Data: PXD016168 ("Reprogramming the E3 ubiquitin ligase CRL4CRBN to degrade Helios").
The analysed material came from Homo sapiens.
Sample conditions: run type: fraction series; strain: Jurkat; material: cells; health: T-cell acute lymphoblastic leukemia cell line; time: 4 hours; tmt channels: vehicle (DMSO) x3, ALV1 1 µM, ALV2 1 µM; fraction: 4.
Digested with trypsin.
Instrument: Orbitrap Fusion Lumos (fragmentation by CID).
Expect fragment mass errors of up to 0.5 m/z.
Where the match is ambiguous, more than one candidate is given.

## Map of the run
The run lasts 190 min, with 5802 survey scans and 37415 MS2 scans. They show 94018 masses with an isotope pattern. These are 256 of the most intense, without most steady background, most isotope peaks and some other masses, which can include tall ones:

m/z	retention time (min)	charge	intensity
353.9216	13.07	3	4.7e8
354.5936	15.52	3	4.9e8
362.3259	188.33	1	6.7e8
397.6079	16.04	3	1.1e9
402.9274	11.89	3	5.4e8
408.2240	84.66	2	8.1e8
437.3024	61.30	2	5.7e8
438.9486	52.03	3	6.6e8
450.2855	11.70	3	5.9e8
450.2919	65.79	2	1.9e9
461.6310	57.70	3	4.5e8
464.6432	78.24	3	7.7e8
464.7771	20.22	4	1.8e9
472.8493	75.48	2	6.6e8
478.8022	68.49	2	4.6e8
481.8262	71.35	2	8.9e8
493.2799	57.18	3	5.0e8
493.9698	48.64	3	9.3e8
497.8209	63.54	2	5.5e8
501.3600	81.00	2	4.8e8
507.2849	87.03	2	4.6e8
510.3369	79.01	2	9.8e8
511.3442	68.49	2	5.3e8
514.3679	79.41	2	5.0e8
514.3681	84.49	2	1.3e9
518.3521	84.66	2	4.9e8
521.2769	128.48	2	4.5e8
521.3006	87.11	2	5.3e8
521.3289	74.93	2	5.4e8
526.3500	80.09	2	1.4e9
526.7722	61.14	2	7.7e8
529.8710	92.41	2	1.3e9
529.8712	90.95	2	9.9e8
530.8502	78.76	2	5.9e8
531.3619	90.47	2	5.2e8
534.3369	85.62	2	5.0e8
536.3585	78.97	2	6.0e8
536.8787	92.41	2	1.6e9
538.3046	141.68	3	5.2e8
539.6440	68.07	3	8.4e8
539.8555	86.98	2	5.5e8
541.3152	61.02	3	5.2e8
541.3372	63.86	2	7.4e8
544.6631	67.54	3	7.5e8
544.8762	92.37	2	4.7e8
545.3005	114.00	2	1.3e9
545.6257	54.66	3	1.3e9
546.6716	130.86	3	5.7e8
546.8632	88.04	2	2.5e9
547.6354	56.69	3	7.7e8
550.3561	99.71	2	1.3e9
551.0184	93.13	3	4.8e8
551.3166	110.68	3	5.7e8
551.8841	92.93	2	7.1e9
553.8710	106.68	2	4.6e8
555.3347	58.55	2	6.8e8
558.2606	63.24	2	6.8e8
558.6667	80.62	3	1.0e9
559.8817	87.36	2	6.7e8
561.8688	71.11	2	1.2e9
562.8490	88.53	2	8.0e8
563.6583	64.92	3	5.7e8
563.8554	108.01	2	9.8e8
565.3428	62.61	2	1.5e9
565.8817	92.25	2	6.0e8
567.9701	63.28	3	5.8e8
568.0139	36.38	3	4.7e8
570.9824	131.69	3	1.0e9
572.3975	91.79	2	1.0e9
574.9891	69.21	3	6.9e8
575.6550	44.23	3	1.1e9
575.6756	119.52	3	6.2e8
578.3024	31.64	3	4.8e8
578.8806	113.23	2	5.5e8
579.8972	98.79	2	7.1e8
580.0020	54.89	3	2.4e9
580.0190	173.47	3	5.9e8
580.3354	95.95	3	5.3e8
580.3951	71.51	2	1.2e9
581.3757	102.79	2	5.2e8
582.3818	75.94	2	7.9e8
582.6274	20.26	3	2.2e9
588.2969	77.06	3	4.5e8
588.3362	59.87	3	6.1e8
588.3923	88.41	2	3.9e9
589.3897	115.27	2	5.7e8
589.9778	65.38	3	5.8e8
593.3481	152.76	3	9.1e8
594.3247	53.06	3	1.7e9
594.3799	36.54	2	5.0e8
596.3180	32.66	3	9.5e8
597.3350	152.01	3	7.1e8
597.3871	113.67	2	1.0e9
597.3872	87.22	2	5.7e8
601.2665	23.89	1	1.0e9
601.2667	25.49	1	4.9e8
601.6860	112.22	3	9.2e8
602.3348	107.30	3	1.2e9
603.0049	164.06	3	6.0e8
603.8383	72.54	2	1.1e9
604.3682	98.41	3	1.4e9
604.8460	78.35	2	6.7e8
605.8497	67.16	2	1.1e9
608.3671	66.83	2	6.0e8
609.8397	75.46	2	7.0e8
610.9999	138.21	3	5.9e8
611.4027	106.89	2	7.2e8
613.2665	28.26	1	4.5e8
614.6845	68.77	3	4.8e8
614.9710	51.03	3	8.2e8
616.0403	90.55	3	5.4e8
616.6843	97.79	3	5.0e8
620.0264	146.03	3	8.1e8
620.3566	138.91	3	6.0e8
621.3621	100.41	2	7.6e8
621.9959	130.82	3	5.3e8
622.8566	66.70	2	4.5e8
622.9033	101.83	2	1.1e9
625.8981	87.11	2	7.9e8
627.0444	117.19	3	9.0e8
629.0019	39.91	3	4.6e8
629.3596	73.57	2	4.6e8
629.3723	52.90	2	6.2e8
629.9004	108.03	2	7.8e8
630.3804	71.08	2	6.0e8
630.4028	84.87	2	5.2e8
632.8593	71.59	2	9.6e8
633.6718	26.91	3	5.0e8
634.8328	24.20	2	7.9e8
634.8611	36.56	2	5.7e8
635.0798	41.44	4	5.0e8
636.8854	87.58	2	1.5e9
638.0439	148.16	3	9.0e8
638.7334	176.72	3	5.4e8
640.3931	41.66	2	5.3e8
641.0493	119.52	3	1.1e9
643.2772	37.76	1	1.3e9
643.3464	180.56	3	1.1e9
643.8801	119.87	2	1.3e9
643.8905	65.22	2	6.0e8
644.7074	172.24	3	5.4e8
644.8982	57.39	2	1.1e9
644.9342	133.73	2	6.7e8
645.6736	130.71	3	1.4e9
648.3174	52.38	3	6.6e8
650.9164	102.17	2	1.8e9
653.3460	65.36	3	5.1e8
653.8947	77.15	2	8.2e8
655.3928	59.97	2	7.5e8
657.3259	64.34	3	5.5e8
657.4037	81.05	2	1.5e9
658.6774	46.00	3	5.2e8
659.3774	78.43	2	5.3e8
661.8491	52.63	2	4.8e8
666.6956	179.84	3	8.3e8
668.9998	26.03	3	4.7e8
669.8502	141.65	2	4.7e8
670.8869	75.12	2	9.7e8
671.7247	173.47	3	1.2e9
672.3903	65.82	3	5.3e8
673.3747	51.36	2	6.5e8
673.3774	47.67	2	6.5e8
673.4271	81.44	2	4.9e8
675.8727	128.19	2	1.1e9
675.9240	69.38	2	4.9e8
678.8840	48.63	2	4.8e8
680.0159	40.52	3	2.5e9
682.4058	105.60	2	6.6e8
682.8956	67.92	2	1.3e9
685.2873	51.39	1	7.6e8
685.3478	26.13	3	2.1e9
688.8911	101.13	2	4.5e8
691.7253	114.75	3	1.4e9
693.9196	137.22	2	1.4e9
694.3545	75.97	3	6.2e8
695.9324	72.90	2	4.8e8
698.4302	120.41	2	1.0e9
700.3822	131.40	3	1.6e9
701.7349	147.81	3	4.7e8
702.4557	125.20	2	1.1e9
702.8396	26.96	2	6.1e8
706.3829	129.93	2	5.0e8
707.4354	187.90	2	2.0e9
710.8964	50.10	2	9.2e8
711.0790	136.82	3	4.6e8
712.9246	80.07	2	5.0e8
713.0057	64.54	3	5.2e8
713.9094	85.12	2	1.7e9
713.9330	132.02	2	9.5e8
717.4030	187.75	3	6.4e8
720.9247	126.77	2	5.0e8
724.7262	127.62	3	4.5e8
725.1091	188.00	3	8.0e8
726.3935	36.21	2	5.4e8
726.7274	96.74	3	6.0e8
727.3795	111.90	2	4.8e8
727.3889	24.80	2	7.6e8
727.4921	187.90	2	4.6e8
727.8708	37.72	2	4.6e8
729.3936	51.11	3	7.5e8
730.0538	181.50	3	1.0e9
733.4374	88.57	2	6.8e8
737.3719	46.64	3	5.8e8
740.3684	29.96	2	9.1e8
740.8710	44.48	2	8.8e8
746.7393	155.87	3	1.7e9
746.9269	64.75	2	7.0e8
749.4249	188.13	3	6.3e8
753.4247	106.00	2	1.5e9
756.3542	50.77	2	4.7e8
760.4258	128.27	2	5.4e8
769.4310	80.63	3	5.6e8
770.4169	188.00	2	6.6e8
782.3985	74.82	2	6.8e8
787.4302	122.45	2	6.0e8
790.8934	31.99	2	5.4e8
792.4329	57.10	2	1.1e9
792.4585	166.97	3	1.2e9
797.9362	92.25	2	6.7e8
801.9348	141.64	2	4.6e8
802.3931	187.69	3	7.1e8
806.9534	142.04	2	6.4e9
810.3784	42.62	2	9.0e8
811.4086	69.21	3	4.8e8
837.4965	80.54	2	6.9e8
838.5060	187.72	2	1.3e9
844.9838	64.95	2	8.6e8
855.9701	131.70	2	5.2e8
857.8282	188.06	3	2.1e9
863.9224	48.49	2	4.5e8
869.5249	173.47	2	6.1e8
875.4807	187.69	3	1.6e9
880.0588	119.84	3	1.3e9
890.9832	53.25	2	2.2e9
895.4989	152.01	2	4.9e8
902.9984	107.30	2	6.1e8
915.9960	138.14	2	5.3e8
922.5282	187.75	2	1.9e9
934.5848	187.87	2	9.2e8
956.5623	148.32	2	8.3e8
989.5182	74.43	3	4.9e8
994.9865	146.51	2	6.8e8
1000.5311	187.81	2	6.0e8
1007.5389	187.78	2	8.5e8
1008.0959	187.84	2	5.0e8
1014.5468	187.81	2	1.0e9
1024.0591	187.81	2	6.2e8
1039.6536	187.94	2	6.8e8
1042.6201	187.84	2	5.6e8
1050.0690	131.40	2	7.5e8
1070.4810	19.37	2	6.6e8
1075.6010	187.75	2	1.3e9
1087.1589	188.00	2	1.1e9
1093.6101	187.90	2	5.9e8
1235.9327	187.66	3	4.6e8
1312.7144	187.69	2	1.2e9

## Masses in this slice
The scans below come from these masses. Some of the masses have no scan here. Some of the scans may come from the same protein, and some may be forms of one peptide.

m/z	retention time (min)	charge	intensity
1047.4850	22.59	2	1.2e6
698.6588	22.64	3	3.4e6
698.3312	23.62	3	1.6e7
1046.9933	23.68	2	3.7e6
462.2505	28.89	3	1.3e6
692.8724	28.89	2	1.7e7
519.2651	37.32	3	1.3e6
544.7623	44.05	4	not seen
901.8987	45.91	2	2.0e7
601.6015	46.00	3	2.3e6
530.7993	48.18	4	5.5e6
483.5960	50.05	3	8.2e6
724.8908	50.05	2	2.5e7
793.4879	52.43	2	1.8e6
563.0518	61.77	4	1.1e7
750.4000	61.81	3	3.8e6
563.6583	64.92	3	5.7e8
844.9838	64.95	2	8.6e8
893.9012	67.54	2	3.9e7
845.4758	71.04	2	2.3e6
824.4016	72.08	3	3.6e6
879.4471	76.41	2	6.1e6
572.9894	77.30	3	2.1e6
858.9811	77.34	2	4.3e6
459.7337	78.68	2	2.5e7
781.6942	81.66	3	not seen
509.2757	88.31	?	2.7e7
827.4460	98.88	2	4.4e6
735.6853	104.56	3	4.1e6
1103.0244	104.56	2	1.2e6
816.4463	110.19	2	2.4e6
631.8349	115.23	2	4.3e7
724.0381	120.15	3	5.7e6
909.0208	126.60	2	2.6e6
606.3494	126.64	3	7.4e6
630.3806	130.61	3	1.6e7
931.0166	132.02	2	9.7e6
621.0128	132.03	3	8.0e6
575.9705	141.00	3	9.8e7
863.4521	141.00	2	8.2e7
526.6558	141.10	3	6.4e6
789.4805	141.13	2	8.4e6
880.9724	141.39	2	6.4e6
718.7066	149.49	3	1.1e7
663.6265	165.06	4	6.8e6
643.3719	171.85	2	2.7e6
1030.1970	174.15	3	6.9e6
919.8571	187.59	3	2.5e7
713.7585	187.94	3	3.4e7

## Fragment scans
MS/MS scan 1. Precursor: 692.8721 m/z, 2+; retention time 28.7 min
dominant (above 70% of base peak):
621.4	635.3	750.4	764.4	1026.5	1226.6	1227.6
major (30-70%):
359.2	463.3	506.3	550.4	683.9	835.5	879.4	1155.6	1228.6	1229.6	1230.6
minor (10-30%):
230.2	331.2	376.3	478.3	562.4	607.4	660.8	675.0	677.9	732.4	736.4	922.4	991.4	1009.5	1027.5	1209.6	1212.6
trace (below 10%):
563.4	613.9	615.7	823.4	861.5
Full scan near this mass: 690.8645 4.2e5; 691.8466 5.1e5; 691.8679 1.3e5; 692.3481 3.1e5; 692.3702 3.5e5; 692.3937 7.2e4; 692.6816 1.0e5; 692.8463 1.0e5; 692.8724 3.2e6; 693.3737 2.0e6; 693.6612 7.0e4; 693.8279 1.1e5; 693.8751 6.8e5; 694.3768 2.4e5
Best candidate: (+229.16)-EFEEASSK(+229.16)
ID confidence: very high
Also possible: none in contention
Matched peaks: {"a1": 331.2, "b1": 359.2, "y1": 376.3, "y2": 463.3, "a2": 478.3, "b2": 506.3, "y3": 550.4, "a3": 607.4, "y4": 621.4, "b3": 635.3, "p-H2O++": 683.9, "y5-H2O": 732.4, "a4": 736.4, "y5": 750.4, "b4": 764.4, "b5": 835.5, "y6-H2O": 861.5, "y6": 879.4, "b6": 922.4, "b7-H2O": 991.4, "b7": 1009.5, "y7": 1026.5, "y7 iso1": 1027.5}

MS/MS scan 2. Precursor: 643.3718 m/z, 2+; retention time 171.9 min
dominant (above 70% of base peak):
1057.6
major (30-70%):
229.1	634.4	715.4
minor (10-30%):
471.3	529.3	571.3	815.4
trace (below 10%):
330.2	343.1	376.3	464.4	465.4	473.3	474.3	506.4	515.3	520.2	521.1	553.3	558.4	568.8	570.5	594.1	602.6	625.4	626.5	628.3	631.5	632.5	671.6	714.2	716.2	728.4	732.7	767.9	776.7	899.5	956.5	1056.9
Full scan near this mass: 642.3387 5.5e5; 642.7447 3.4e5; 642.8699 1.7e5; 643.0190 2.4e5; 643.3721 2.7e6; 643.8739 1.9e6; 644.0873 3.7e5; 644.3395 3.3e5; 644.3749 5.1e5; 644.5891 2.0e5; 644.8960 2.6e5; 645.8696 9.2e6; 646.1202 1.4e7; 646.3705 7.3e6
Best candidate: (+229.16)-QIPFPSGTPL
ID confidence: very high
Also possible: none in contention
Matched peaks: {"y2": 229.1, "b2": 471.3, "y6": 571.3, "p-H2O++": 634.4, "b4": 715.4, "b4 iso1": 716.2, "y8": 815.4, "b6": 899.5, "b7": 956.5, "b8": 1057.6}

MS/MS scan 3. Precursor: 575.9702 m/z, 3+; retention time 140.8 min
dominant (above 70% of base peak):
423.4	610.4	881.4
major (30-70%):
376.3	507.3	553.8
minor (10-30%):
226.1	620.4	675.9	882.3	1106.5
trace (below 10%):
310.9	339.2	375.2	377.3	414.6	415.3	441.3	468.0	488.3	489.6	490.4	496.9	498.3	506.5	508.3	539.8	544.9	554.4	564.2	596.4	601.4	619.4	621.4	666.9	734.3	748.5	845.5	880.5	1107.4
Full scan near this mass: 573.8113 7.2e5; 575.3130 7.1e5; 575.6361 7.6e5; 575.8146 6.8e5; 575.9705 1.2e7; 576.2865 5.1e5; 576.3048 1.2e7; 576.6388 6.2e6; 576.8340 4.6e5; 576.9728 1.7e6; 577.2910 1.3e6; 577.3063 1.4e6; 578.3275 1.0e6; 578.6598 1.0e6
Best candidate: (+229.16)-EEMDFPQLMK(+229.16)
ID confidence: very high
Also possible: none in contention
Matched peaks: {"y3++": 310.9, "y1": 376.3, "y1 iso1": 377.3, "y5++": 423.4, "b2": 488.3, "b6++": 489.6, "y6++": 496.9, "y2": 507.3, "y2 iso1": 508.3, "b7-H2O++": 544.9, "b7++": 553.8, "y7++": 554.4, "b8++": 610.4, "y3": 620.4, "y3 iso1": 621.4, "b9++": 675.9, "b4": 734.3, "y4": 748.5, "y5": 845.5, "b5": 881.4, "b5 iso1": 882.3, "b7": 1106.5, "b7 iso1": 1107.4}

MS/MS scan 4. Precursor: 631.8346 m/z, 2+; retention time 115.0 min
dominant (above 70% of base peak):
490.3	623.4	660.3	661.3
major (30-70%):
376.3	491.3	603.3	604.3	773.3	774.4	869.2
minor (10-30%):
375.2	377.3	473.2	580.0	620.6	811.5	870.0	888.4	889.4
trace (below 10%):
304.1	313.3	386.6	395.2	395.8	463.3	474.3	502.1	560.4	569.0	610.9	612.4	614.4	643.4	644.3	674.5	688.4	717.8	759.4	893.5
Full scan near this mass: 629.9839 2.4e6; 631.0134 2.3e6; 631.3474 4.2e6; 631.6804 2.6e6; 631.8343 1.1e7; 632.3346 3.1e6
Best candidate: (+42.01)-M(+15.99)ANNDAVLK(+229.16)
ID confidence: very low
Also possible: none in contention
Matched peaks: {"b3": 375.2, "y1": 376.3, "y1 iso1": 377.3, "y7++": 502.1, "b5": 604.3, "y5 or b7": 774.4, "y6": 888.4}

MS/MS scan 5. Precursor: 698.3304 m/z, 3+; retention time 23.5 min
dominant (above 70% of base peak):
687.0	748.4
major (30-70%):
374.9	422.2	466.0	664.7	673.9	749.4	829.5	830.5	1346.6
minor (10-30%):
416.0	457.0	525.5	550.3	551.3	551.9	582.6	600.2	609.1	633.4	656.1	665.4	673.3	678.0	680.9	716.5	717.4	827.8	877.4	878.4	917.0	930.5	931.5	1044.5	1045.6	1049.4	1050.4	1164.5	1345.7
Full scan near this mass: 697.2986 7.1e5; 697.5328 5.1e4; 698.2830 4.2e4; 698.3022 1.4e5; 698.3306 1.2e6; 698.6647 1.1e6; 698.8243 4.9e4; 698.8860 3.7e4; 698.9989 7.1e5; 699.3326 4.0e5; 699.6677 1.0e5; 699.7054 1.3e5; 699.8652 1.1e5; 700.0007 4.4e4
Best candidate: (+229.16)-VGESNLTNGDEPTQC(+57.02)SR
ID confidence: very high
Also possible: none in contention
Matched peaks: {"y6++": 374.9, "y3": 422.2, "b7++": 466.0, "y9++": 525.5, "y4": 550.3, "b9++": 551.3, "y10++": 582.6, "b10++": 609.1, "b11-H2O++": 664.7, "b11++": 673.3, "b5": 716.5, "b5 iso1": 717.4, "y6": 748.4, "y6 iso1": 749.4, "b6": 829.5, "y7": 877.4, "b7": 930.5, "b8": 1044.5, "y9": 1049.4, "b11": 1345.7}

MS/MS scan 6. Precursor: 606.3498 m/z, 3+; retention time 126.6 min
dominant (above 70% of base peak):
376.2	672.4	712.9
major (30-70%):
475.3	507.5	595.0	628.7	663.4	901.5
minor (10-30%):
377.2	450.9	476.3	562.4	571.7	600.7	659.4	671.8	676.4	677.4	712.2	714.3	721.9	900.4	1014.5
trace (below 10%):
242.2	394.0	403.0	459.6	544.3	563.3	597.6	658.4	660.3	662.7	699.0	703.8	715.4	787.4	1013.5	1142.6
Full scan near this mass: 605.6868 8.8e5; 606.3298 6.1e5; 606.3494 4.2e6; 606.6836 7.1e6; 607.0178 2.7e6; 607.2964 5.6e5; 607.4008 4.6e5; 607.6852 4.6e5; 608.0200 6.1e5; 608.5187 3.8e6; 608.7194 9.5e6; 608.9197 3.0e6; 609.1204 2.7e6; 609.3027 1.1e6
Best candidate: (+229.16)-ALGGWGELQNSVK(+229.16)
ID confidence: very high
Also possible: none in contention
Matched peaks: {"y1": 376.2, "y1 iso1": 377.2, "y5++": 403.0, "b7++": 450.9, "y6++": 459.6, "y2": 475.3, "b8++": 507.5, "y3-H2O": 544.3, "y3": 562.4, "y3 iso1": 563.3, "b9++": 571.7, "p-H2O+++": 600.7, "b10++": 628.7, "y4-H2O": 658.4, "y4-NH3": 659.4, "y4-NH3 iso1": 660.3, "b11-H2O++": 662.7, "b11++": 671.8, "y4": 676.4, "y4 iso1": 677.4, "b5": 714.3, "b5 iso1": 715.4, "y5-NH3": 787.4, "b7": 900.4, "b8": 1013.5}

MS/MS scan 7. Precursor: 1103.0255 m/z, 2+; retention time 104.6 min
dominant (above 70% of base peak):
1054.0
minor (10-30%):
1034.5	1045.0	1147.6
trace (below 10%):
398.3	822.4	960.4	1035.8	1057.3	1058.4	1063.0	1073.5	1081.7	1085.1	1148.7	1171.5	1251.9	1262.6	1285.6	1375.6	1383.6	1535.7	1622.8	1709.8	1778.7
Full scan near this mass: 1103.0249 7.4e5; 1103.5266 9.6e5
Best candidate: (+229.16)-VS(+79.97)SSC(+57.02)LDLPDSTEEK(+229.16)
ID confidence: high
Also possible: (+229.16)-VSS(+79.97)SC(+57.02)LDLPDSTEEK(+229.16), very low
Matched peaks (top candidate): {"b2-H3PO4": 398.3, "y5": 822.4, "b7-H3PO4": 960.4, "y7": 1034.5, "p-H3PO4++": 1054.0, "b7": 1058.4, "b8-H3PO4": 1073.5, "y8": 1147.6, "y8 iso1": 1148.7, "b8": 1171.5, "y9": 1262.6, "b10-H3PO4": 1285.6, "y10": 1375.6, "b10": 1383.6, "y11": 1535.7, "y12": 1622.8, "y13": 1709.8, "y14-H3PO4": 1778.7}

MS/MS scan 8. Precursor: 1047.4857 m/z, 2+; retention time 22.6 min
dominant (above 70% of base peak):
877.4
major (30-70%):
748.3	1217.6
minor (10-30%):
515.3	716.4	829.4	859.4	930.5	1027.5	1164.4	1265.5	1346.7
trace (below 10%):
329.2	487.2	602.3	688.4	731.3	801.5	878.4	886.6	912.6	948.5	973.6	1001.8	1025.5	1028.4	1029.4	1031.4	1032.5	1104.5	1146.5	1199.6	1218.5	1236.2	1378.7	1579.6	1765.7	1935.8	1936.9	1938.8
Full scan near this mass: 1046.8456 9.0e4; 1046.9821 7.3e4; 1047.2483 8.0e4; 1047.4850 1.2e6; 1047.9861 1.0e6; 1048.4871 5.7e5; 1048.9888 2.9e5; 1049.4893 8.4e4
Against scan 5, this peptide measures about 0.99 Da heavier. Recurring here: that scan's b5, b6, b7, y6 and y7.
Best candidate: (+229.16)-VGESNLTN(+0.98)GDEPTQC(+57.02)SR
ID confidence: very high
Also possible: none in contention
Matched peaks: {"b1": 329.2, "a3": 487.2, "b3": 515.3, "b4": 602.3, "a5": 688.4, "b5": 716.4, "y6-NH3": 731.3, "y6": 748.3, "a6": 801.5, "b6": 829.4, "y7-H2O": 859.4, "y7": 877.4, "y7 iso1": 878.4, "b7-H2O": 912.6, "b7": 930.5, "b8-H2O": 1027.5, "y9-H2O": 1031.4, "y9-NH3": 1032.5, "y10-H2O": 1146.5, "y10": 1164.4, "b10-H2O": 1199.6, "b10": 1217.6, "b10 iso1": 1218.5, "y11": 1265.5, "b11": 1346.7, "y12": 1378.7, "y14": 1579.6, "y16": 1765.7}

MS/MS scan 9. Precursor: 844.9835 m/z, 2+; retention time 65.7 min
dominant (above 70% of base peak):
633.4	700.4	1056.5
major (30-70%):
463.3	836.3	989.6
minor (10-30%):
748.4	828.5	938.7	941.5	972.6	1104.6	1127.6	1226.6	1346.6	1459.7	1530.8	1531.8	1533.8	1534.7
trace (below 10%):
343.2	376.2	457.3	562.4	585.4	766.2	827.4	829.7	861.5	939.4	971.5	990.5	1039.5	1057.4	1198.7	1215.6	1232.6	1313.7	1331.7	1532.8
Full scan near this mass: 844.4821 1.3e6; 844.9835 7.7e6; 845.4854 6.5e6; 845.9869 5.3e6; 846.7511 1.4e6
Best candidate: (+229.16)-LNQDQLDAVSK(+229.16)
ID confidence: very high
Also possible: none in contention
Matched peaks: {"b1": 343.2, "y1": 376.2, "b2": 457.3, "y2": 463.3, "y3": 562.4, "b3": 585.4, "y4": 633.4, "b4": 700.4, "y5": 748.4, "b5": 828.5, "p-H2O++": 836.3, "y6": 861.5, "b6": 941.5, "y7-H2O": 971.5, "y7-NH3": 972.6, "y7": 989.6, "y7 iso1": 990.5, "b7-NH3": 1039.5, "b7": 1056.5, "b7 iso1": 1057.4, "y8": 1104.6, "b8": 1127.6, "a9": 1198.7, "y9-NH3": 1215.6, "b9": 1226.6, "y9": 1232.6, "b10": 1313.7, "y10": 1346.6}

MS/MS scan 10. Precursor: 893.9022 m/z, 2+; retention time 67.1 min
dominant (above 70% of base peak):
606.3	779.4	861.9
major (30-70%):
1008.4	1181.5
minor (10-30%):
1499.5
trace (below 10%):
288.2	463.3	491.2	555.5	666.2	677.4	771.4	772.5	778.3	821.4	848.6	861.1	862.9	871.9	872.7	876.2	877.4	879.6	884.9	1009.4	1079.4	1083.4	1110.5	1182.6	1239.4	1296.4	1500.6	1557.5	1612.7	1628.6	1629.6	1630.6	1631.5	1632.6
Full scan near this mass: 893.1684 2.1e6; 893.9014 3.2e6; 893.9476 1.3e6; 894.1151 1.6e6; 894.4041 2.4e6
Best candidate: (+229.16)-GGFDATDDAC(+57.02)MELR
ID confidence: very high
Also possible: none in contention
Matched peaks: {"y2": 288.2, "a3": 463.3, "b3": 491.2, "b4": 606.3, "b5": 677.4, "b6": 778.3, "y6": 779.4, "y7-NH3": 877.4, "p-H2O++": 884.9, "b8": 1008.4, "b9": 1079.4, "y9": 1110.5, "y10": 1181.5, "y10 iso1": 1182.6, "b10": 1239.4, "y11": 1296.4, "b12": 1499.5, "b13": 1612.7}

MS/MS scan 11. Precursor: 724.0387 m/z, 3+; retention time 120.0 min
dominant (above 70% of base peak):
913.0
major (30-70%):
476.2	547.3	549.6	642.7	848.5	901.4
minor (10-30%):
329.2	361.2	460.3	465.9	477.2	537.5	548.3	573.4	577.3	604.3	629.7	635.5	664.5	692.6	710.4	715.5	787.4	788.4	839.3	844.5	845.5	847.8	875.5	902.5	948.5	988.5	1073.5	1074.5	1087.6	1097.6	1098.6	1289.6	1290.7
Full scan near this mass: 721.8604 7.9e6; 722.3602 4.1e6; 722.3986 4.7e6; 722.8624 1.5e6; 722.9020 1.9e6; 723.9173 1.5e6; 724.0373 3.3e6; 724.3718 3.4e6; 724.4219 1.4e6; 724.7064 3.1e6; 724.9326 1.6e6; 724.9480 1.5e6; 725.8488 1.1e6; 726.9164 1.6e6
Best candidate: (+229.16)-M(+15.99)AVGPPDC(+57.02)PVGGPLTFPGR
ID confidence: very high
Also possible: none in contention
Matched peaks: {"y3": 329.2, "y4": 476.2, "y4 iso1": 477.2, "b3": 547.3, "b3 iso1": 548.3, "y11++": 549.6, "y5": 577.3, "b4": 604.3, "y12++": 629.7, "b10++": 635.5, "b12++": 692.6, "y7": 787.4, "b14-H2O++": 788.4, "y8": 844.5, "b15++": 847.8, "y9": 901.4, "b8": 1073.5, "y11": 1097.6}

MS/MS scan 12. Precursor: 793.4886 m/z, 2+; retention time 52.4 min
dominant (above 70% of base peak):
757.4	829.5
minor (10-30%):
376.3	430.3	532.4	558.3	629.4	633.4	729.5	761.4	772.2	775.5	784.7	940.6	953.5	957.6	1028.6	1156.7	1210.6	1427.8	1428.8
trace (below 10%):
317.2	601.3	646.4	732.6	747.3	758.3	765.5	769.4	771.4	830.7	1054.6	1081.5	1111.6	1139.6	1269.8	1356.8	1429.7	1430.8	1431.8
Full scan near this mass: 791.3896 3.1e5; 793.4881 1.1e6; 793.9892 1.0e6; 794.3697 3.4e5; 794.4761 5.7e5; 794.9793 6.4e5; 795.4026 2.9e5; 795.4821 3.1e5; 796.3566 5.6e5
Best candidate: (+229.16)-SLQAQPVTGVK(+229.16)
ID confidence: very high
Also possible: none in contention
Matched peaks: {"b1": 317.2, "y1": 376.3, "b2": 430.3, "y3": 532.4, "b3": 558.3, "a4": 601.3, "b4": 629.4, "y4": 633.4, "a5": 729.5, "y5": 732.6, "b5": 757.4, "b5 iso1": 758.3, "p-H2O++": 784.7, "y6": 829.5, "y6 iso1": 830.7, "y7-NH3": 940.6, "b7": 953.5, "y7": 957.6, "y8": 1028.6, "b8": 1054.6, "b9": 1111.6, "y9-NH3": 1139.6, "y9": 1156.7, "b10": 1210.6, "y10": 1269.8}

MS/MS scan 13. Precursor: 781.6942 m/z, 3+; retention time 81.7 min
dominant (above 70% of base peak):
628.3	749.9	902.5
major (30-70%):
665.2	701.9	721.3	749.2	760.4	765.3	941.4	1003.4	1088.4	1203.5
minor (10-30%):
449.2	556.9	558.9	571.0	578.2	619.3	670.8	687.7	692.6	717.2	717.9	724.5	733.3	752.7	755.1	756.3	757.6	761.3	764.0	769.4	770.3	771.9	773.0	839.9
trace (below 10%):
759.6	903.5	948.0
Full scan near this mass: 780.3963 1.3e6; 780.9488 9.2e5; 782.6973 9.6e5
Best candidate: (+229.16)-VWGSQDTHDFYLSEC(+57.02)NR
ID confidence: very high
Also possible: none in contention
Matched peaks: {"y3": 449.2, "b8++": 571.0, "y4": 578.2, "b9-H2O++": 619.3, "b9++": 628.3, "y5": 665.2, "y10++": 670.8, "b10++": 701.9, "y11++": 721.3, "b5-H2O": 769.4, "b12++": 839.9, "b6": 902.5, "b6 iso1": 903.5, "y7": 941.4, "b14++": 948.0, "b7": 1003.4, "y8": 1088.4, "y9": 1203.5}

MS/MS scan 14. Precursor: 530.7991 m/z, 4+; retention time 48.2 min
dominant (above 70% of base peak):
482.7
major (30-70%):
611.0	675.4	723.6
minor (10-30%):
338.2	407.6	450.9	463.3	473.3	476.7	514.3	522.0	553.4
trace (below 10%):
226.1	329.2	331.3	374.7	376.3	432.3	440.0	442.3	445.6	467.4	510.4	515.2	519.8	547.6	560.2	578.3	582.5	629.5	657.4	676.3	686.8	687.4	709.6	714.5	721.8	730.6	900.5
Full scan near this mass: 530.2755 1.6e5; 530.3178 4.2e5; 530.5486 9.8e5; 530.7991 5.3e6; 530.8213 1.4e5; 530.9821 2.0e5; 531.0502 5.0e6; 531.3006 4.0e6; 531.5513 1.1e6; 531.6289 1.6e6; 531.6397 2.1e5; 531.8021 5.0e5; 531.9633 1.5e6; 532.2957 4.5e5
Best candidate: (+229.16)-FHFSDK(+229.16)PQPDSK(+229.16)
ID confidence: very high
Also possible: none in contention
Matched peaks: {"b3++": 331.3, "y4++": 338.2, "b4++": 374.7, "y1": 376.3, "b6+++": 407.6, "b5++": 432.3, "y6++": 450.9, "y2": 463.3, "b8+++": 482.7, "b2": 514.3, "b10+++": 553.4, "y3": 578.3, "b6++": 611.0, "y7++": 629.5, "y4-H2O": 657.4, "y4": 675.4, "y4 iso1": 676.3, "y8++": 686.8, "b8++": 723.6, "y6": 900.5}

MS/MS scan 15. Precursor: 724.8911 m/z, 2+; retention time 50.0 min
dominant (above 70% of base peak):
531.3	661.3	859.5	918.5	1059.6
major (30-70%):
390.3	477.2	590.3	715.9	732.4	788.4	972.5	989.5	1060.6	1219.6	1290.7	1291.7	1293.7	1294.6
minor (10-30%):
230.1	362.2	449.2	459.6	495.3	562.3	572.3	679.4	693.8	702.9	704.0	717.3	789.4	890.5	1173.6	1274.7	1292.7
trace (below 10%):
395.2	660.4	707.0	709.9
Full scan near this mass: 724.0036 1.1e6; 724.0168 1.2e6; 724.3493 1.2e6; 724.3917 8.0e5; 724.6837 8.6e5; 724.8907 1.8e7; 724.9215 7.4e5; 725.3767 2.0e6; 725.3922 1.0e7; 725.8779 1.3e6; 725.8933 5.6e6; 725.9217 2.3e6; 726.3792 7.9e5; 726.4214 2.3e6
Best candidate: (+229.16)-C(+57.02)SLAAGEAALTR
ID confidence: very high
Also possible: none in contention
Matched peaks: {"a1": 362.2, "b1": 390.3, "y8++": 395.2, "a2": 449.2, "b2": 477.2, "y5": 531.3, "a3": 562.3, "b3-H2O": 572.3, "b3": 590.3, "y6": 660.4, "b4": 661.3, "p-H2O++": 715.9, "y7": 717.3, "b5": 732.4, "y8": 788.4, "y9": 859.5, "a7": 890.5, "b7": 918.5, "y10": 972.5, "b8": 989.5, "y11": 1059.6, "b10": 1173.6, "b11": 1274.7}

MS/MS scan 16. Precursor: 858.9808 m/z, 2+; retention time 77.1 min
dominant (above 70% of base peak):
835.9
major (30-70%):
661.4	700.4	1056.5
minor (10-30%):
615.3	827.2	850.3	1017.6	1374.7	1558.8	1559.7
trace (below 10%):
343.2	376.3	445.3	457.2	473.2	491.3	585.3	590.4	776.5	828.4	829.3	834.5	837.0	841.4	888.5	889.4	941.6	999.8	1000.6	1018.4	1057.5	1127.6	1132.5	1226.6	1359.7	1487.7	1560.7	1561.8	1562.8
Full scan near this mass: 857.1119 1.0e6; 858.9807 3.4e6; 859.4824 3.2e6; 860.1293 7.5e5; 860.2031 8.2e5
Relative to scan 9, the neutral mass is about 27.99 Da heavier. Recurring here: that scan's b2, b3, b4, b6, b7, b8, b9 and y1. Shifted by that mass: that scan's y2 to 491.3, y3 to 590.4, y4 to 661.4, y5 to 776.5, y6 to 889.4.
Best candidate: (+229.16)-LNQDQLDAVS(+27.99)K(+229.16)
ID confidence: high
Also possible: none in contention
Matched peaks: {"b1": 343.2, "y1": 376.3, "y6++": 445.3, "b2": 457.2, "y2-H2O": 473.2, "y2": 491.3, "b3": 585.3, "y3": 590.4, "y4": 661.4, "b4": 700.4, "y5": 776.5, "p-H2O++": 850.3, "y6": 889.4, "b6": 941.6, "y7-NH3": 1000.6, "y7": 1017.6, "y7 iso1": 1018.4, "b7": 1056.5, "b7 iso1": 1057.5, "b8": 1127.6, "y8": 1132.5, "b9": 1226.6, "y10": 1374.7}

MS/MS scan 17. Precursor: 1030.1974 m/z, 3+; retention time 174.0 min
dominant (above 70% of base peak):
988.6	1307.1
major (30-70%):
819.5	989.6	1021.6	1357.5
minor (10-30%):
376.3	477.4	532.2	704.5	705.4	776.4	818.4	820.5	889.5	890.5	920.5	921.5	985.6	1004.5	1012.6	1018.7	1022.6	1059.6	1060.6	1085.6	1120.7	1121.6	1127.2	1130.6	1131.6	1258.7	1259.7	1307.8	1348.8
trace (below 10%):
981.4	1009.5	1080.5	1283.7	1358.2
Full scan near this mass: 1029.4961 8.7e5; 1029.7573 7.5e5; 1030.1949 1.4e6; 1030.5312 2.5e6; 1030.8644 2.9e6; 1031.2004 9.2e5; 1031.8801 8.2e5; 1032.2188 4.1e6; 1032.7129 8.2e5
Best candidate: (+229.16)-TSNPFLVAAQDSETDYVTTDNLTK(+229.16)
ID confidence: very high
Also possible: none in contention
Matched peaks: {"y1": 376.3, "y2": 477.4, "b3": 532.2, "y4": 704.5, "y4 iso1": 705.4, "b5": 776.4, "y5": 819.5, "y5 iso1": 820.5, "b6": 889.5, "b6 iso1": 890.5, "y6": 920.5, "y6 iso1": 921.5, "b7": 988.6, "b7 iso1": 989.6, "y7-NH3": 1004.5, "y7": 1021.6, "y7 iso1": 1022.6, "b8": 1059.6, "b8 iso1": 1060.6, "y8": 1120.7, "y8 iso1": 1121.6, "b9": 1130.6, "b9 iso1": 1131.6, "b10": 1258.7, "b10 iso1": 1259.7, "y9": 1283.7, "b22++": 1307.1, "b23++": 1357.5}

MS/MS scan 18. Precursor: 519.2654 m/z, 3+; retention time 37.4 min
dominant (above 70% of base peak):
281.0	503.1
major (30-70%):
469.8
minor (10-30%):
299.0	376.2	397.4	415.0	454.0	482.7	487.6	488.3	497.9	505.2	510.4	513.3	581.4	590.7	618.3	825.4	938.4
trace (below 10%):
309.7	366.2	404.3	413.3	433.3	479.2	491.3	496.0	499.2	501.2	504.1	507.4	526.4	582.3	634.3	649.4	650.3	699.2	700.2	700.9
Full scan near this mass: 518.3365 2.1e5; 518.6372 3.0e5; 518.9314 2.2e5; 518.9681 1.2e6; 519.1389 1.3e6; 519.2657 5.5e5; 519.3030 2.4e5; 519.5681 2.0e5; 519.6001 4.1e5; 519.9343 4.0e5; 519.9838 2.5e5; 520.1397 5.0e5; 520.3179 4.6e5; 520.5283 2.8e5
Best candidate: (+229.16)-EESSYILESNR
ID confidence: very high
Also possible: none in contention
Matched peaks: {"y5++": 309.7, "y6++": 366.2, "y3": 376.2, "b5-H2O++": 404.3, "b5++": 413.3, "b6++": 469.8, "y8-NH3++ or y8-H2O++": 482.7, "b2": 488.3, "y8++": 491.3, "y4": 505.2, "p-H2O+++": 513.3, "b7++": 526.4, "y5": 618.3, "b5": 825.4, "b6": 938.4}

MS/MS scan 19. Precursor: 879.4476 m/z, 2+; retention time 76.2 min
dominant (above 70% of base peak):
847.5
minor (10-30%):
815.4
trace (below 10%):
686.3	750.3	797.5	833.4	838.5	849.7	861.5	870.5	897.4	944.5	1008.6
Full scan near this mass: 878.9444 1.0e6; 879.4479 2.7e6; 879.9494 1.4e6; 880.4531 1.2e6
Best candidate: (+229.16)-EEM(+15.99)DFPQLM(+15.99)K(+229.16)
ID confidence: low
Also possible: none in contention
Matched peaks: {"b4": 750.3, "y5": 861.5, "p-H2O++": 870.5, "b5": 897.4, "y6": 1008.6}

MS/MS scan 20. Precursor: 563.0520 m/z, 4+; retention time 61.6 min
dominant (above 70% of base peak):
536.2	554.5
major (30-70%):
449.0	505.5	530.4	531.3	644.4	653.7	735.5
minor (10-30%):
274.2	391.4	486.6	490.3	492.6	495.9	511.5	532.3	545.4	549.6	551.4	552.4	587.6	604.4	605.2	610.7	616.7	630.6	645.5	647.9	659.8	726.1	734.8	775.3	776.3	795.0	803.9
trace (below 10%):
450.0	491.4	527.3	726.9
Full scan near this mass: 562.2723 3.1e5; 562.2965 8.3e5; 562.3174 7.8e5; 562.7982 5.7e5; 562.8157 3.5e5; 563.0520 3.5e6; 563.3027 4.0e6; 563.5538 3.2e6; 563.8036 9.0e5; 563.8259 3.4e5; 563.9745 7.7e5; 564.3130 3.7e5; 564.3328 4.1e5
Best candidate: (+229.16)-ISTIHDILHSQGNNSEVR
ID confidence: very high
Also possible: none in contention
Matched peaks: {"y2": 274.2, "b5++": 391.4, "b6++": 449.0, "y4": 490.3, "y9++": 495.9, "b7++": 505.5, "b3": 531.3, "b3 iso1": 532.3, "y14+++": 536.2, "y5": 604.4, "b4": 644.4, "b4 iso1": 645.5, "y13++": 734.8, "y7": 775.3, "y7 iso1": 776.3}

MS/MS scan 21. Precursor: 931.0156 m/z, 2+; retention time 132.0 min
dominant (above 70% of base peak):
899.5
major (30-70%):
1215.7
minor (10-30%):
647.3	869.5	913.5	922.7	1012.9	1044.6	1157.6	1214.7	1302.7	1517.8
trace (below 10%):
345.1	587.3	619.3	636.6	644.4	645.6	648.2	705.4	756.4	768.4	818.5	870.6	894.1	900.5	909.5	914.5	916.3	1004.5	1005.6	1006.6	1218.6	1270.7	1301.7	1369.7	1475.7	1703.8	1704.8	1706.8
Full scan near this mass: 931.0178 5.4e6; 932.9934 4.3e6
Best candidate: (+229.16)-DNTSPISVILVSSGSR
ID confidence: high
Also possible: none in contention
Matched peaks: {"b1": 345.1, "a4": 619.3, "b4": 647.3, "b4 iso1": 648.2, "y7": 705.4, "y8": 818.5, "y9-H2O": 899.5, "y9-H2O iso1": 900.5, "a7": 916.3, "y10": 1004.5, "y12": 1214.7, "y13": 1301.7}

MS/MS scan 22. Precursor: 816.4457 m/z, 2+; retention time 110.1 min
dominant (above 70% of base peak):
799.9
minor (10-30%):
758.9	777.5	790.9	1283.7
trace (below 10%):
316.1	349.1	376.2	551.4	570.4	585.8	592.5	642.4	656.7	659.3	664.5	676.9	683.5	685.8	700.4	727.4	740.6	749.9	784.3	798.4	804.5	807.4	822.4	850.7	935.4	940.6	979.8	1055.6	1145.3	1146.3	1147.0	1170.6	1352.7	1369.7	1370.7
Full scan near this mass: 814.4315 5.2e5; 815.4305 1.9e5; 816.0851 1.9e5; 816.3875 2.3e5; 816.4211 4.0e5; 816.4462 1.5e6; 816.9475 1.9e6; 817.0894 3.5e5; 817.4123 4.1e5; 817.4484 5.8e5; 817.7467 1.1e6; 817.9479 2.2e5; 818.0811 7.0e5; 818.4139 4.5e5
Best candidate: none found

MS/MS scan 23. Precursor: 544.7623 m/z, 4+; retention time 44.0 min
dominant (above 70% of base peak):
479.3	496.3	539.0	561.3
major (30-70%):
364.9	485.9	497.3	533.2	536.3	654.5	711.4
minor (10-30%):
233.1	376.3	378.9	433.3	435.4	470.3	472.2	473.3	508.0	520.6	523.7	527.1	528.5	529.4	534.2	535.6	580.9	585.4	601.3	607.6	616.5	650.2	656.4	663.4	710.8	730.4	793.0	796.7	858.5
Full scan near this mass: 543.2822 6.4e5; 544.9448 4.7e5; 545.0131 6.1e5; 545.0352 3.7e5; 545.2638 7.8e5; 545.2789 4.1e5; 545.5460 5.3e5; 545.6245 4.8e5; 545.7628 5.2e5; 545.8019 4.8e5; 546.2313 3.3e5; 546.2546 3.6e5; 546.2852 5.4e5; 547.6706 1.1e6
Best candidate: (+229.16)-EHPYLFSQC(+57.02)Q(+0.98)AIHC(+57.02)R
ID confidence: high
Also possible: (+229.16)-EHPYLFSQ(+0.98)C(+57.02)QAIHC(+57.02)R, very low
Matched peaks (top candidate): {"b4++": 378.9, "b5++": 435.4, "y3": 472.2, "b2": 496.3, "b2 iso1": 497.3, "y13+++": 561.3, "y9++": 580.9, "y4": 585.4, "b8++": 616.5, "y10++": 654.5, "y5": 656.4, "y11++": 710.8, "b11++": 796.7}

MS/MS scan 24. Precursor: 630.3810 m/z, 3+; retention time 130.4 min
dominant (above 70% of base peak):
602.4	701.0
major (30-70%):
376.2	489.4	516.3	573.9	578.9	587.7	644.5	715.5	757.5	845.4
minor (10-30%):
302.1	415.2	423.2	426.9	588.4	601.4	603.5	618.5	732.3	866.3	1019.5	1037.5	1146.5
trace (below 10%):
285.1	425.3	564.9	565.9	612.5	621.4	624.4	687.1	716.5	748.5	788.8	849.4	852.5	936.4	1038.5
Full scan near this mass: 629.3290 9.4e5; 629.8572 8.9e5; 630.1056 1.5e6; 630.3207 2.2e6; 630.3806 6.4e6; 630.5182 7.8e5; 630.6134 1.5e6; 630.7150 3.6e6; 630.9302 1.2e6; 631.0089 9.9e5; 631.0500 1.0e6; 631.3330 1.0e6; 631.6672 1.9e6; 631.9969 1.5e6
Best candidate: (+229.16)-GLSNFTSTHLLLK(+229.16)
ID confidence: very high
Also possible: none in contention
Matched peaks: {"y1": 376.2, "b6++": 425.3, "y5++": 426.9, "y2": 489.4, "b9-H2O++": 578.9, "b9++": 587.7, "b4": 601.4, "y3": 602.4, "y3 iso1": 603.5, "p-H2O+++": 624.4, "b10++": 644.5, "b11++": 701.0, "y4": 715.5, "y4 iso1": 716.5, "b5 or b12-H2O++": 748.5, "b12++": 757.5, "b6": 849.4, "y5": 852.5, "b7": 936.4, "b8-H2O": 1019.5, "b8": 1037.5, "b8 iso1": 1038.5}

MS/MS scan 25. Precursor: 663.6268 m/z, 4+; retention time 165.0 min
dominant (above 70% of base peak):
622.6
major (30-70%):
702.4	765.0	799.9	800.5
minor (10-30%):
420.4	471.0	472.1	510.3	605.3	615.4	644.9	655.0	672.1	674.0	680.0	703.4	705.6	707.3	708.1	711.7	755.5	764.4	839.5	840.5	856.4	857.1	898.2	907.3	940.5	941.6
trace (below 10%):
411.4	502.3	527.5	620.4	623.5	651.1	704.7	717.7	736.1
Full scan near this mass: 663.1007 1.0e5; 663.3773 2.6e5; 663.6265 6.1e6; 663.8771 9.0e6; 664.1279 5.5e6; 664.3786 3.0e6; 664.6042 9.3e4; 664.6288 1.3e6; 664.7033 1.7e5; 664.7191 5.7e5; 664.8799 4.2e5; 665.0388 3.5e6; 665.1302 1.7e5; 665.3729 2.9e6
Best candidate: (+229.16)-RPTLASSWDVAGGALTHSLLLTR
ID confidence: very high
Also possible: none in contention
Matched peaks: {"y7++": 420.4, "y4": 502.3, "y9++": 527.5, "y5": 615.4, "b9++": 622.6, "b17+++": 651.1, "b10++": 672.1, "y6": 702.4, "y6 iso1": 703.4, "b11++": 707.3, "b12++": 736.1, "b13++": 764.4, "b14++": 799.9, "y7": 839.5, "y7 iso1": 840.5, "b16++": 907.3, "y8": 940.5}

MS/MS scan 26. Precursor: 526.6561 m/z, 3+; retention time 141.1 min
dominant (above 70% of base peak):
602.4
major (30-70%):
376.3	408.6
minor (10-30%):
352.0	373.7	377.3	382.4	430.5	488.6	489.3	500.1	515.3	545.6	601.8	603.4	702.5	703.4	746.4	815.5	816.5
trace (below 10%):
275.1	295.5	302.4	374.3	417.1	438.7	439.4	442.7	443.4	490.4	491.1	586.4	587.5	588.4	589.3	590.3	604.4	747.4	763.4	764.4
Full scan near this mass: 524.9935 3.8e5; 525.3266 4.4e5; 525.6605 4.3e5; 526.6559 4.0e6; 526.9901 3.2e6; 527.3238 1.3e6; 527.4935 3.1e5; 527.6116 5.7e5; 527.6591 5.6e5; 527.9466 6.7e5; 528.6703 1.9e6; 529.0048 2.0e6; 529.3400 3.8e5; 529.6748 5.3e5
Best candidate: (+229.16)-M(+15.99)VILLC(+57.02)NLK(+229.16)
ID confidence: very high
Also possible: none in contention
Matched peaks: {"y3++": 302.4, "b4++": 352.0, "y1": 376.3, "y4++": 382.4, "b5++": 408.6, "y5++": 438.7, "b6++": 488.6, "y2": 489.3, "b7++": 545.6, "y3-NH3": 586.4, "b3": 589.3, "b8++ or y8++": 601.8, "y3": 603.4, "y3 iso1": 604.4, "b4": 702.5, "y4-NH3": 746.4, "y4": 763.4, "b5": 815.5}

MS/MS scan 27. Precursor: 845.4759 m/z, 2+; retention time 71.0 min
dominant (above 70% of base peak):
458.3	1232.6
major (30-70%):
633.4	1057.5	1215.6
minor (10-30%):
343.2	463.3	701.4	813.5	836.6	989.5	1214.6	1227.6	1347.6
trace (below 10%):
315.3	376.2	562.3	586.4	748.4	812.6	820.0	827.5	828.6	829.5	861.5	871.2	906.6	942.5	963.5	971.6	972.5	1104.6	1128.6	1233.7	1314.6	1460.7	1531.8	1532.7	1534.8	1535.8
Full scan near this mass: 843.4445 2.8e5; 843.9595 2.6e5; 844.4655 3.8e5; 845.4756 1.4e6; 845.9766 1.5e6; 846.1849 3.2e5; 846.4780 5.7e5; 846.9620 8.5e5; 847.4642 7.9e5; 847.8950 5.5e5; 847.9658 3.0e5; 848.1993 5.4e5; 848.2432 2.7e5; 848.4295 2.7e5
Relative to scan 9, the neutral mass is about 0.98 Da heavier. The peaks in common include that scan's y2, y3, y4, y5, y6, y7, y8 and y9.
Best candidate: (+229.16)-LN(+0.98)QDQLDAVSK(+229.16)
ID confidence: very high
Also possible: none in contention
Matched peaks: {"a1": 315.3, "b1": 343.2, "y1": 376.2, "b2": 458.3, "y2": 463.3, "y3": 562.3, "b3": 586.4, "y4": 633.4, "b4": 701.4, "y5": 748.4, "b5": 829.5, "p-H2O++": 836.6, "y6": 861.5, "b6": 942.5, "y7-H2O": 971.6, "y7-NH3": 972.5, "y7": 989.5, "b7": 1057.5, "y8": 1104.6, "b8": 1128.6, "y9-H2O": 1214.6, "y9-NH3": 1215.6, "b9": 1227.6, "y9": 1232.6, "y9 iso1": 1233.7, "b10": 1314.6, "y10": 1347.6}

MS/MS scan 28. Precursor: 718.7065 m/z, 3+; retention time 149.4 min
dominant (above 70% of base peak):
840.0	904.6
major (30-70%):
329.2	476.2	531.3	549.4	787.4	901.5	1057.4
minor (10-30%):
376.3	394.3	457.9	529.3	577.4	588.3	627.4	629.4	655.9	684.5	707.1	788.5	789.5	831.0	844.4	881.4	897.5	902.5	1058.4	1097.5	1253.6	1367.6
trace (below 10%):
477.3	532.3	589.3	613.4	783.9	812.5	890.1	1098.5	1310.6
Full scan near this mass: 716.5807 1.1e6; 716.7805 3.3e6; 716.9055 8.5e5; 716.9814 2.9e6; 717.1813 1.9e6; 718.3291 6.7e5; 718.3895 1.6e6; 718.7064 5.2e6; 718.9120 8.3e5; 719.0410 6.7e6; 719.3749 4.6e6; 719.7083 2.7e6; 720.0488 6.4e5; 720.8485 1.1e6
Relative to scan 11, the neutral mass is about 16.00 Da lighter. The peaks in common include that scan's y4, y5, y7, y8, y9, y11, y11++ and y12++. Moved by the same mass, divided by the ion's charge: scan 11's b3 to 531.3, b4 to 588.3, b8 to 1057.4, b10++ to 627.4, b12++ to 684.5.
Best candidate: (+229.16)-MAVGPPDC(+57.02)PVGGPLTFPGR
ID confidence: very high
Also possible: none in contention
Matched peaks: {"y3": 329.2, "y7++": 394.3, "y4": 476.2, "y4 iso1": 477.3, "b8++": 529.3, "b3": 531.3, "b3 iso1": 532.3, "y11++": 549.4, "y5": 577.4, "b4": 588.3, "b4 iso1": 589.3, "b10++": 627.4, "y12++": 629.4, "b11++": 655.9, "b12++": 684.5, "y15++": 783.9, "y7": 787.4, "y7 iso1": 788.5, "y16++": 812.5, "b15-H2O++": 831.0, "b15++": 840.0, "y8": 844.4, "b7 or y18++": 897.5, "y9": 901.5, "y9 iso1": 902.5, "b16-H2O++": 904.6, "b8": 1057.4, "b8 iso1": 1058.4, "y11": 1097.5, "y11 iso1": 1098.5, "b10": 1253.6, "b11": 1310.6, "b12": 1367.6}

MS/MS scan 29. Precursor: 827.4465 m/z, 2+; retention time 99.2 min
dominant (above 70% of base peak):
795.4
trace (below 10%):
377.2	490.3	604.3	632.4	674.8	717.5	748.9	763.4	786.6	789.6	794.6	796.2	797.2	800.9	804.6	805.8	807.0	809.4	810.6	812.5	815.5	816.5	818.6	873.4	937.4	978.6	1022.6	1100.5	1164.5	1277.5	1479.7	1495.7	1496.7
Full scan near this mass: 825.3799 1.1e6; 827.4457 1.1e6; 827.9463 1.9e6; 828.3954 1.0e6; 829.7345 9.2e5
Best candidate: (+229.16)-FLNLSSSPSM(+15.99)AVR
ID confidence: high
Also possible: none in contention
Matched peaks: {"b3": 604.3, "y7": 763.4, "b5-H2O": 786.6, "p-H2O++": 818.6, "b7": 978.6}

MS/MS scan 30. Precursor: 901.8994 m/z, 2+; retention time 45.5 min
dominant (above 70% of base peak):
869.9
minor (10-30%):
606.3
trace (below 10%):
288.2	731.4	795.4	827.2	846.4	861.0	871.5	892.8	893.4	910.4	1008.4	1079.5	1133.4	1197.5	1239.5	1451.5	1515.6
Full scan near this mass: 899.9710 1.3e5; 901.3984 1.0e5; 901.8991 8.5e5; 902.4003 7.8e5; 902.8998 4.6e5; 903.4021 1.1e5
Relative to scan 10, this peptide measures about 15.99 Da heavier. Shared peaks include that scan's b4, b8, b9, b10 and y2. Moved by the same mass: scan 10's b12 to 1515.6, y6 to 795.4, y10 to 1197.5.
Best candidate: (+229.16)-GGFDATDDAC(+57.02)M(+15.99)ELR
ID confidence: high
Also possible: none in contention
Matched peaks: {"y2": 288.2, "b4": 606.3, "y6": 795.4, "p-H2O++": 892.8, "y7": 910.4, "b8": 1008.4, "b9": 1079.5, "y10": 1197.5, "b10": 1239.5, "b12": 1515.6}

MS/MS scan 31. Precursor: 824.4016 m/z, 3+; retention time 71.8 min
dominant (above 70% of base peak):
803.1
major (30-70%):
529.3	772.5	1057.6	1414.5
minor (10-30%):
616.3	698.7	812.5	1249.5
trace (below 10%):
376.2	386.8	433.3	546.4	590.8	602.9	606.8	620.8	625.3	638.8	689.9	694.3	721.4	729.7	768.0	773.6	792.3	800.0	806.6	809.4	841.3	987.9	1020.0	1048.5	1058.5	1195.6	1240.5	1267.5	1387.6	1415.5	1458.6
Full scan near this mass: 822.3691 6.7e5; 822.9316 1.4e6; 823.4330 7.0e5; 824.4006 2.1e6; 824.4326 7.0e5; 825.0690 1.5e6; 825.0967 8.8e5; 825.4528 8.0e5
Best candidate: (+229.16)-DSESSNDDTSFPSTPEGIK(+229.16)
ID confidence: high
Also possible: none in contention
Matched peaks: {"y1": 376.2, "y5++": 386.8, "y8++ or y3-NH3": 529.3, "y3": 546.4, "b9++": 590.8, "y9++": 602.9, "b10-H2O++": 625.3, "b11-H2O++": 698.7, "y5": 772.5, "y5 iso1": 773.6, "b13++": 800.0, "y13-H2O++": 803.1, "b14-H2O++": 841.3, "b18++": 1048.5, "y8": 1057.6, "y8 iso1": 1058.5, "b10-H2O": 1249.5, "b10": 1267.5, "b11": 1414.5, "b11 iso1": 1415.5}

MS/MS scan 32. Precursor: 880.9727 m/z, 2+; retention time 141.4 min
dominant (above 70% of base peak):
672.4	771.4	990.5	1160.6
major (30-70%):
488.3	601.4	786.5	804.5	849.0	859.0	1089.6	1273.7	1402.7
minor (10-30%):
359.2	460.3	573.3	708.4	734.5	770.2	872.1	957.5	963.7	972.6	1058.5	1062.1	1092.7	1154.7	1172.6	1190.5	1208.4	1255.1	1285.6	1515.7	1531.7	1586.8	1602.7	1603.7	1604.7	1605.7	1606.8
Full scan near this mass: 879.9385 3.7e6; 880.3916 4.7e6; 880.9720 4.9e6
Best candidate: (+229.16)-EEIAVWTNLTEAR
ID confidence: very high
Also possible: none in contention
Matched peaks: {"b1": 359.2, "a2": 460.3, "b2": 488.3, "a3": 573.3, "b3": 601.4, "b4": 672.4, "b5": 771.4, "y7": 804.5, "p-H2O++": 872.1, "b6": 957.5, "y8-H2O": 972.6, "y8": 990.5, "b7": 1058.5, "y9": 1089.6, "b8-H2O": 1154.7, "y10": 1160.6, "b8": 1172.6, "y11": 1273.7, "b9": 1285.6, "y12": 1402.7, "b11": 1515.7, "b12": 1586.8}

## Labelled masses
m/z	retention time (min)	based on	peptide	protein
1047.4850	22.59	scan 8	(+229.16)-VGESNLTN(+0.98)GDEPTQC(+57.02)SR	MMS19
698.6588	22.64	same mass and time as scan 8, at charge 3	(+229.16)-VGESNLTN(+0.98)GDEPTQC(+57.02)SR	MMS19
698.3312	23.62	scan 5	(+229.16)-VGESNLTNGDEPTQC(+57.02)SR	MMS19
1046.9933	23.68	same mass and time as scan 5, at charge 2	(+229.16)-VGESNLTNGDEPTQC(+57.02)SR	MMS19
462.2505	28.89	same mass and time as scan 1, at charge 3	(+229.16)-EFEEASSK(+229.16)	RPRD2
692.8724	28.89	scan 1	(+229.16)-EFEEASSK(+229.16)	RPRD2
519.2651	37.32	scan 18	(+229.16)-EESSYILESNR	RUFY3
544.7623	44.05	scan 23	(+229.16)-EHPYLFSQC(+57.02)Q(+0.98)AIHC(+57.02)R (site uncertain)	LTA4H
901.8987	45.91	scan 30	(+229.16)-GGFDATDDAC(+57.02)M(+15.99)ELR	BAZ1A
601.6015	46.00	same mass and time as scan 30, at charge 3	(+229.16)-GGFDATDDAC(+57.02)M(+15.99)ELR	BAZ1A
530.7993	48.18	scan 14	(+229.16)-FHFSDK(+229.16)PQPDSK(+229.16)	BAZ1A
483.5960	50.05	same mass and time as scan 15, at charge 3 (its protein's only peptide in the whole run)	(+229.16)-C(+57.02)SLAAGEAALTR	DYNC2I2 (rests on one peptide)
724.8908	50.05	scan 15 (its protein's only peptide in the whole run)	(+229.16)-C(+57.02)SLAAGEAALTR	DYNC2I2 (rests on one peptide)
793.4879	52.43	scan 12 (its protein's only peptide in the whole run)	(+229.16)-SLQAQPVTGVK(+229.16)	ADGRA3 (rests on one peptide)
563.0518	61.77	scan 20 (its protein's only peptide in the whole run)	(+229.16)-ISTIHDILHSQGNNSEVR	POC5 (rests on one peptide)
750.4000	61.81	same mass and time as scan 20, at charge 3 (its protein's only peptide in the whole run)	(+229.16)-ISTIHDILHSQGNNSEVR	POC5 (rests on one peptide)
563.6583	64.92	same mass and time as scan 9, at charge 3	(+229.16)-LNQDQLDAVSK(+229.16)	CAPRIN1
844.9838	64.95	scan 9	(+229.16)-LNQDQLDAVSK(+229.16)	CAPRIN1
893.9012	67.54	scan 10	(+229.16)-GGFDATDDAC(+57.02)MELR	BAZ1A
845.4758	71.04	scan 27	(+229.16)-LN(+0.98)QDQLDAVSK(+229.16)	CAPRIN1
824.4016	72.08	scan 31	(+229.16)-DSESSNDDTSFPSTPEGIK(+229.16)	RTN4
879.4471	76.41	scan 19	(+229.16)-EEM(+15.99)DFPQLM(+15.99)K(+229.16) (uncertain)	EIF3D, if the peptide is right
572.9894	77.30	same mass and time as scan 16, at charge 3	(+229.16)-LNQDQLDAVS(+27.99)K(+229.16)	CAPRIN1
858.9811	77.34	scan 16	(+229.16)-LNQDQLDAVS(+27.99)K(+229.16)	CAPRIN1
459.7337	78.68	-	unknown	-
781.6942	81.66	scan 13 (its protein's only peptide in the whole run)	(+229.16)-VWGSQDTHDFYLSEC(+57.02)NR	RIMBP3 (or a close relative) (rests on one peptide)
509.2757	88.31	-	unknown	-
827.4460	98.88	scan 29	(+229.16)-FLNLSSSPSM(+15.99)AVR	MMS19
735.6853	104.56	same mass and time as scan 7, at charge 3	(+229.16)-VS(+79.97)SSC(+57.02)LDLPDSTEEK(+229.16) (site uncertain)	RPRD2
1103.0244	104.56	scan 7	(+229.16)-VS(+79.97)SSC(+57.02)LDLPDSTEEK(+229.16) (site uncertain)	RPRD2
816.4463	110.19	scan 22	unknown	-
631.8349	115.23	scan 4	(+42.01)-M(+15.99)ANNDAVLK(+229.16) (only a guess)	AIMP1, if the peptide is right
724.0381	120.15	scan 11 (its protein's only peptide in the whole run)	(+229.16)-M(+15.99)AVGPPDC(+57.02)PVGGPLTFPGR	INO80E (rests on one peptide)
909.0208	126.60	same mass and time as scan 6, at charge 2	(+229.16)-ALGGWGELQNSVK(+229.16)	LTA4H
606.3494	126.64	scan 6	(+229.16)-ALGGWGELQNSVK(+229.16)	LTA4H
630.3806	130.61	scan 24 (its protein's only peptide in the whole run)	(+229.16)-GLSNFTSTHLLLK(+229.16)	MBD4 (rests on one peptide)
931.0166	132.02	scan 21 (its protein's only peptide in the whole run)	(+229.16)-DNTSPISVILVSSGSR	NPRL3 (rests on one peptide)
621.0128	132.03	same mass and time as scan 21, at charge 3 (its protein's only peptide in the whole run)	(+229.16)-DNTSPISVILVSSGSR	NPRL3 (rests on one peptide)
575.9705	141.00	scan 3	(+229.16)-EEMDFPQLMK(+229.16)	EIF3D
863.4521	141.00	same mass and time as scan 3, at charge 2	(+229.16)-EEMDFPQLMK(+229.16)	EIF3D
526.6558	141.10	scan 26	(+229.16)-M(+15.99)VILLC(+57.02)NLK(+229.16)	AIMP1
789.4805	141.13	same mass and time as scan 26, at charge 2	(+229.16)-M(+15.99)VILLC(+57.02)NLK(+229.16)	AIMP1
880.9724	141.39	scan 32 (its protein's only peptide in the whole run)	(+229.16)-EEIAVWTNLTEAR	PITX2 (or a close relative) (rests on one peptide)
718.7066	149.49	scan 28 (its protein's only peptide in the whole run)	(+229.16)-MAVGPPDC(+57.02)PVGGPLTFPGR	INO80E (rests on one peptide)
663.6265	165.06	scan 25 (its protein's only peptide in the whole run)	(+229.16)-RPTLASSWDVAGGALTHSLLLTR	PAAT (rests on one peptide)
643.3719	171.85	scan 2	(+229.16)-QIPFPSGTPL	AIMP1
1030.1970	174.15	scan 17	(+229.16)-TSNPFLVAAQDSETDYVTTDNLTK(+229.16)	RTN4
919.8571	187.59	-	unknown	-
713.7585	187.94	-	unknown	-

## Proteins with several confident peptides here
- Scans 1 and 7: 2 peptides of Regulation of nuclear pre-mRNA domain-containing protein 2 (RPRD2, Q5VT52). These scans cover residues 242-249 and 1067-1081 of its 1461 residues.
- Scans 2 and 26: 2 peptides of Aminoacyl tRNA synthase complex-interacting multifunctional protein 1 (AIMP1, Q12904). These scans cover residues 77-86 and 206-214 of its 312 residues. Scan 4 may belong here too.
- Scans 5, 8 and 29: 2 peptides of MMS19 nucleotide excision repair protein homolog (MMS19, Q96T76). These scans cover residues 535-551 and 959-971 of its 1030 residues.
- Scans 6 and 23: 2 peptides of Leukotriene A-4 hydrolase (LTA4H, P09960). These scans cover residues 128-142 and 343-355 of its 611 residues.
- Scans 10, 14 and 30: 2 peptides of Bromodomain adjacent to zinc finger domain protein 1A (BAZ1A, Q9NRL2). These scans cover residues 577-590 and 941-952 of its 1556 residues.
- Scans 17 and 31: 2 peptides of Reticulon-4 (RTN4, Q9NQC3). These scans cover residues 437-455 and 514-537 of its 1192 residues.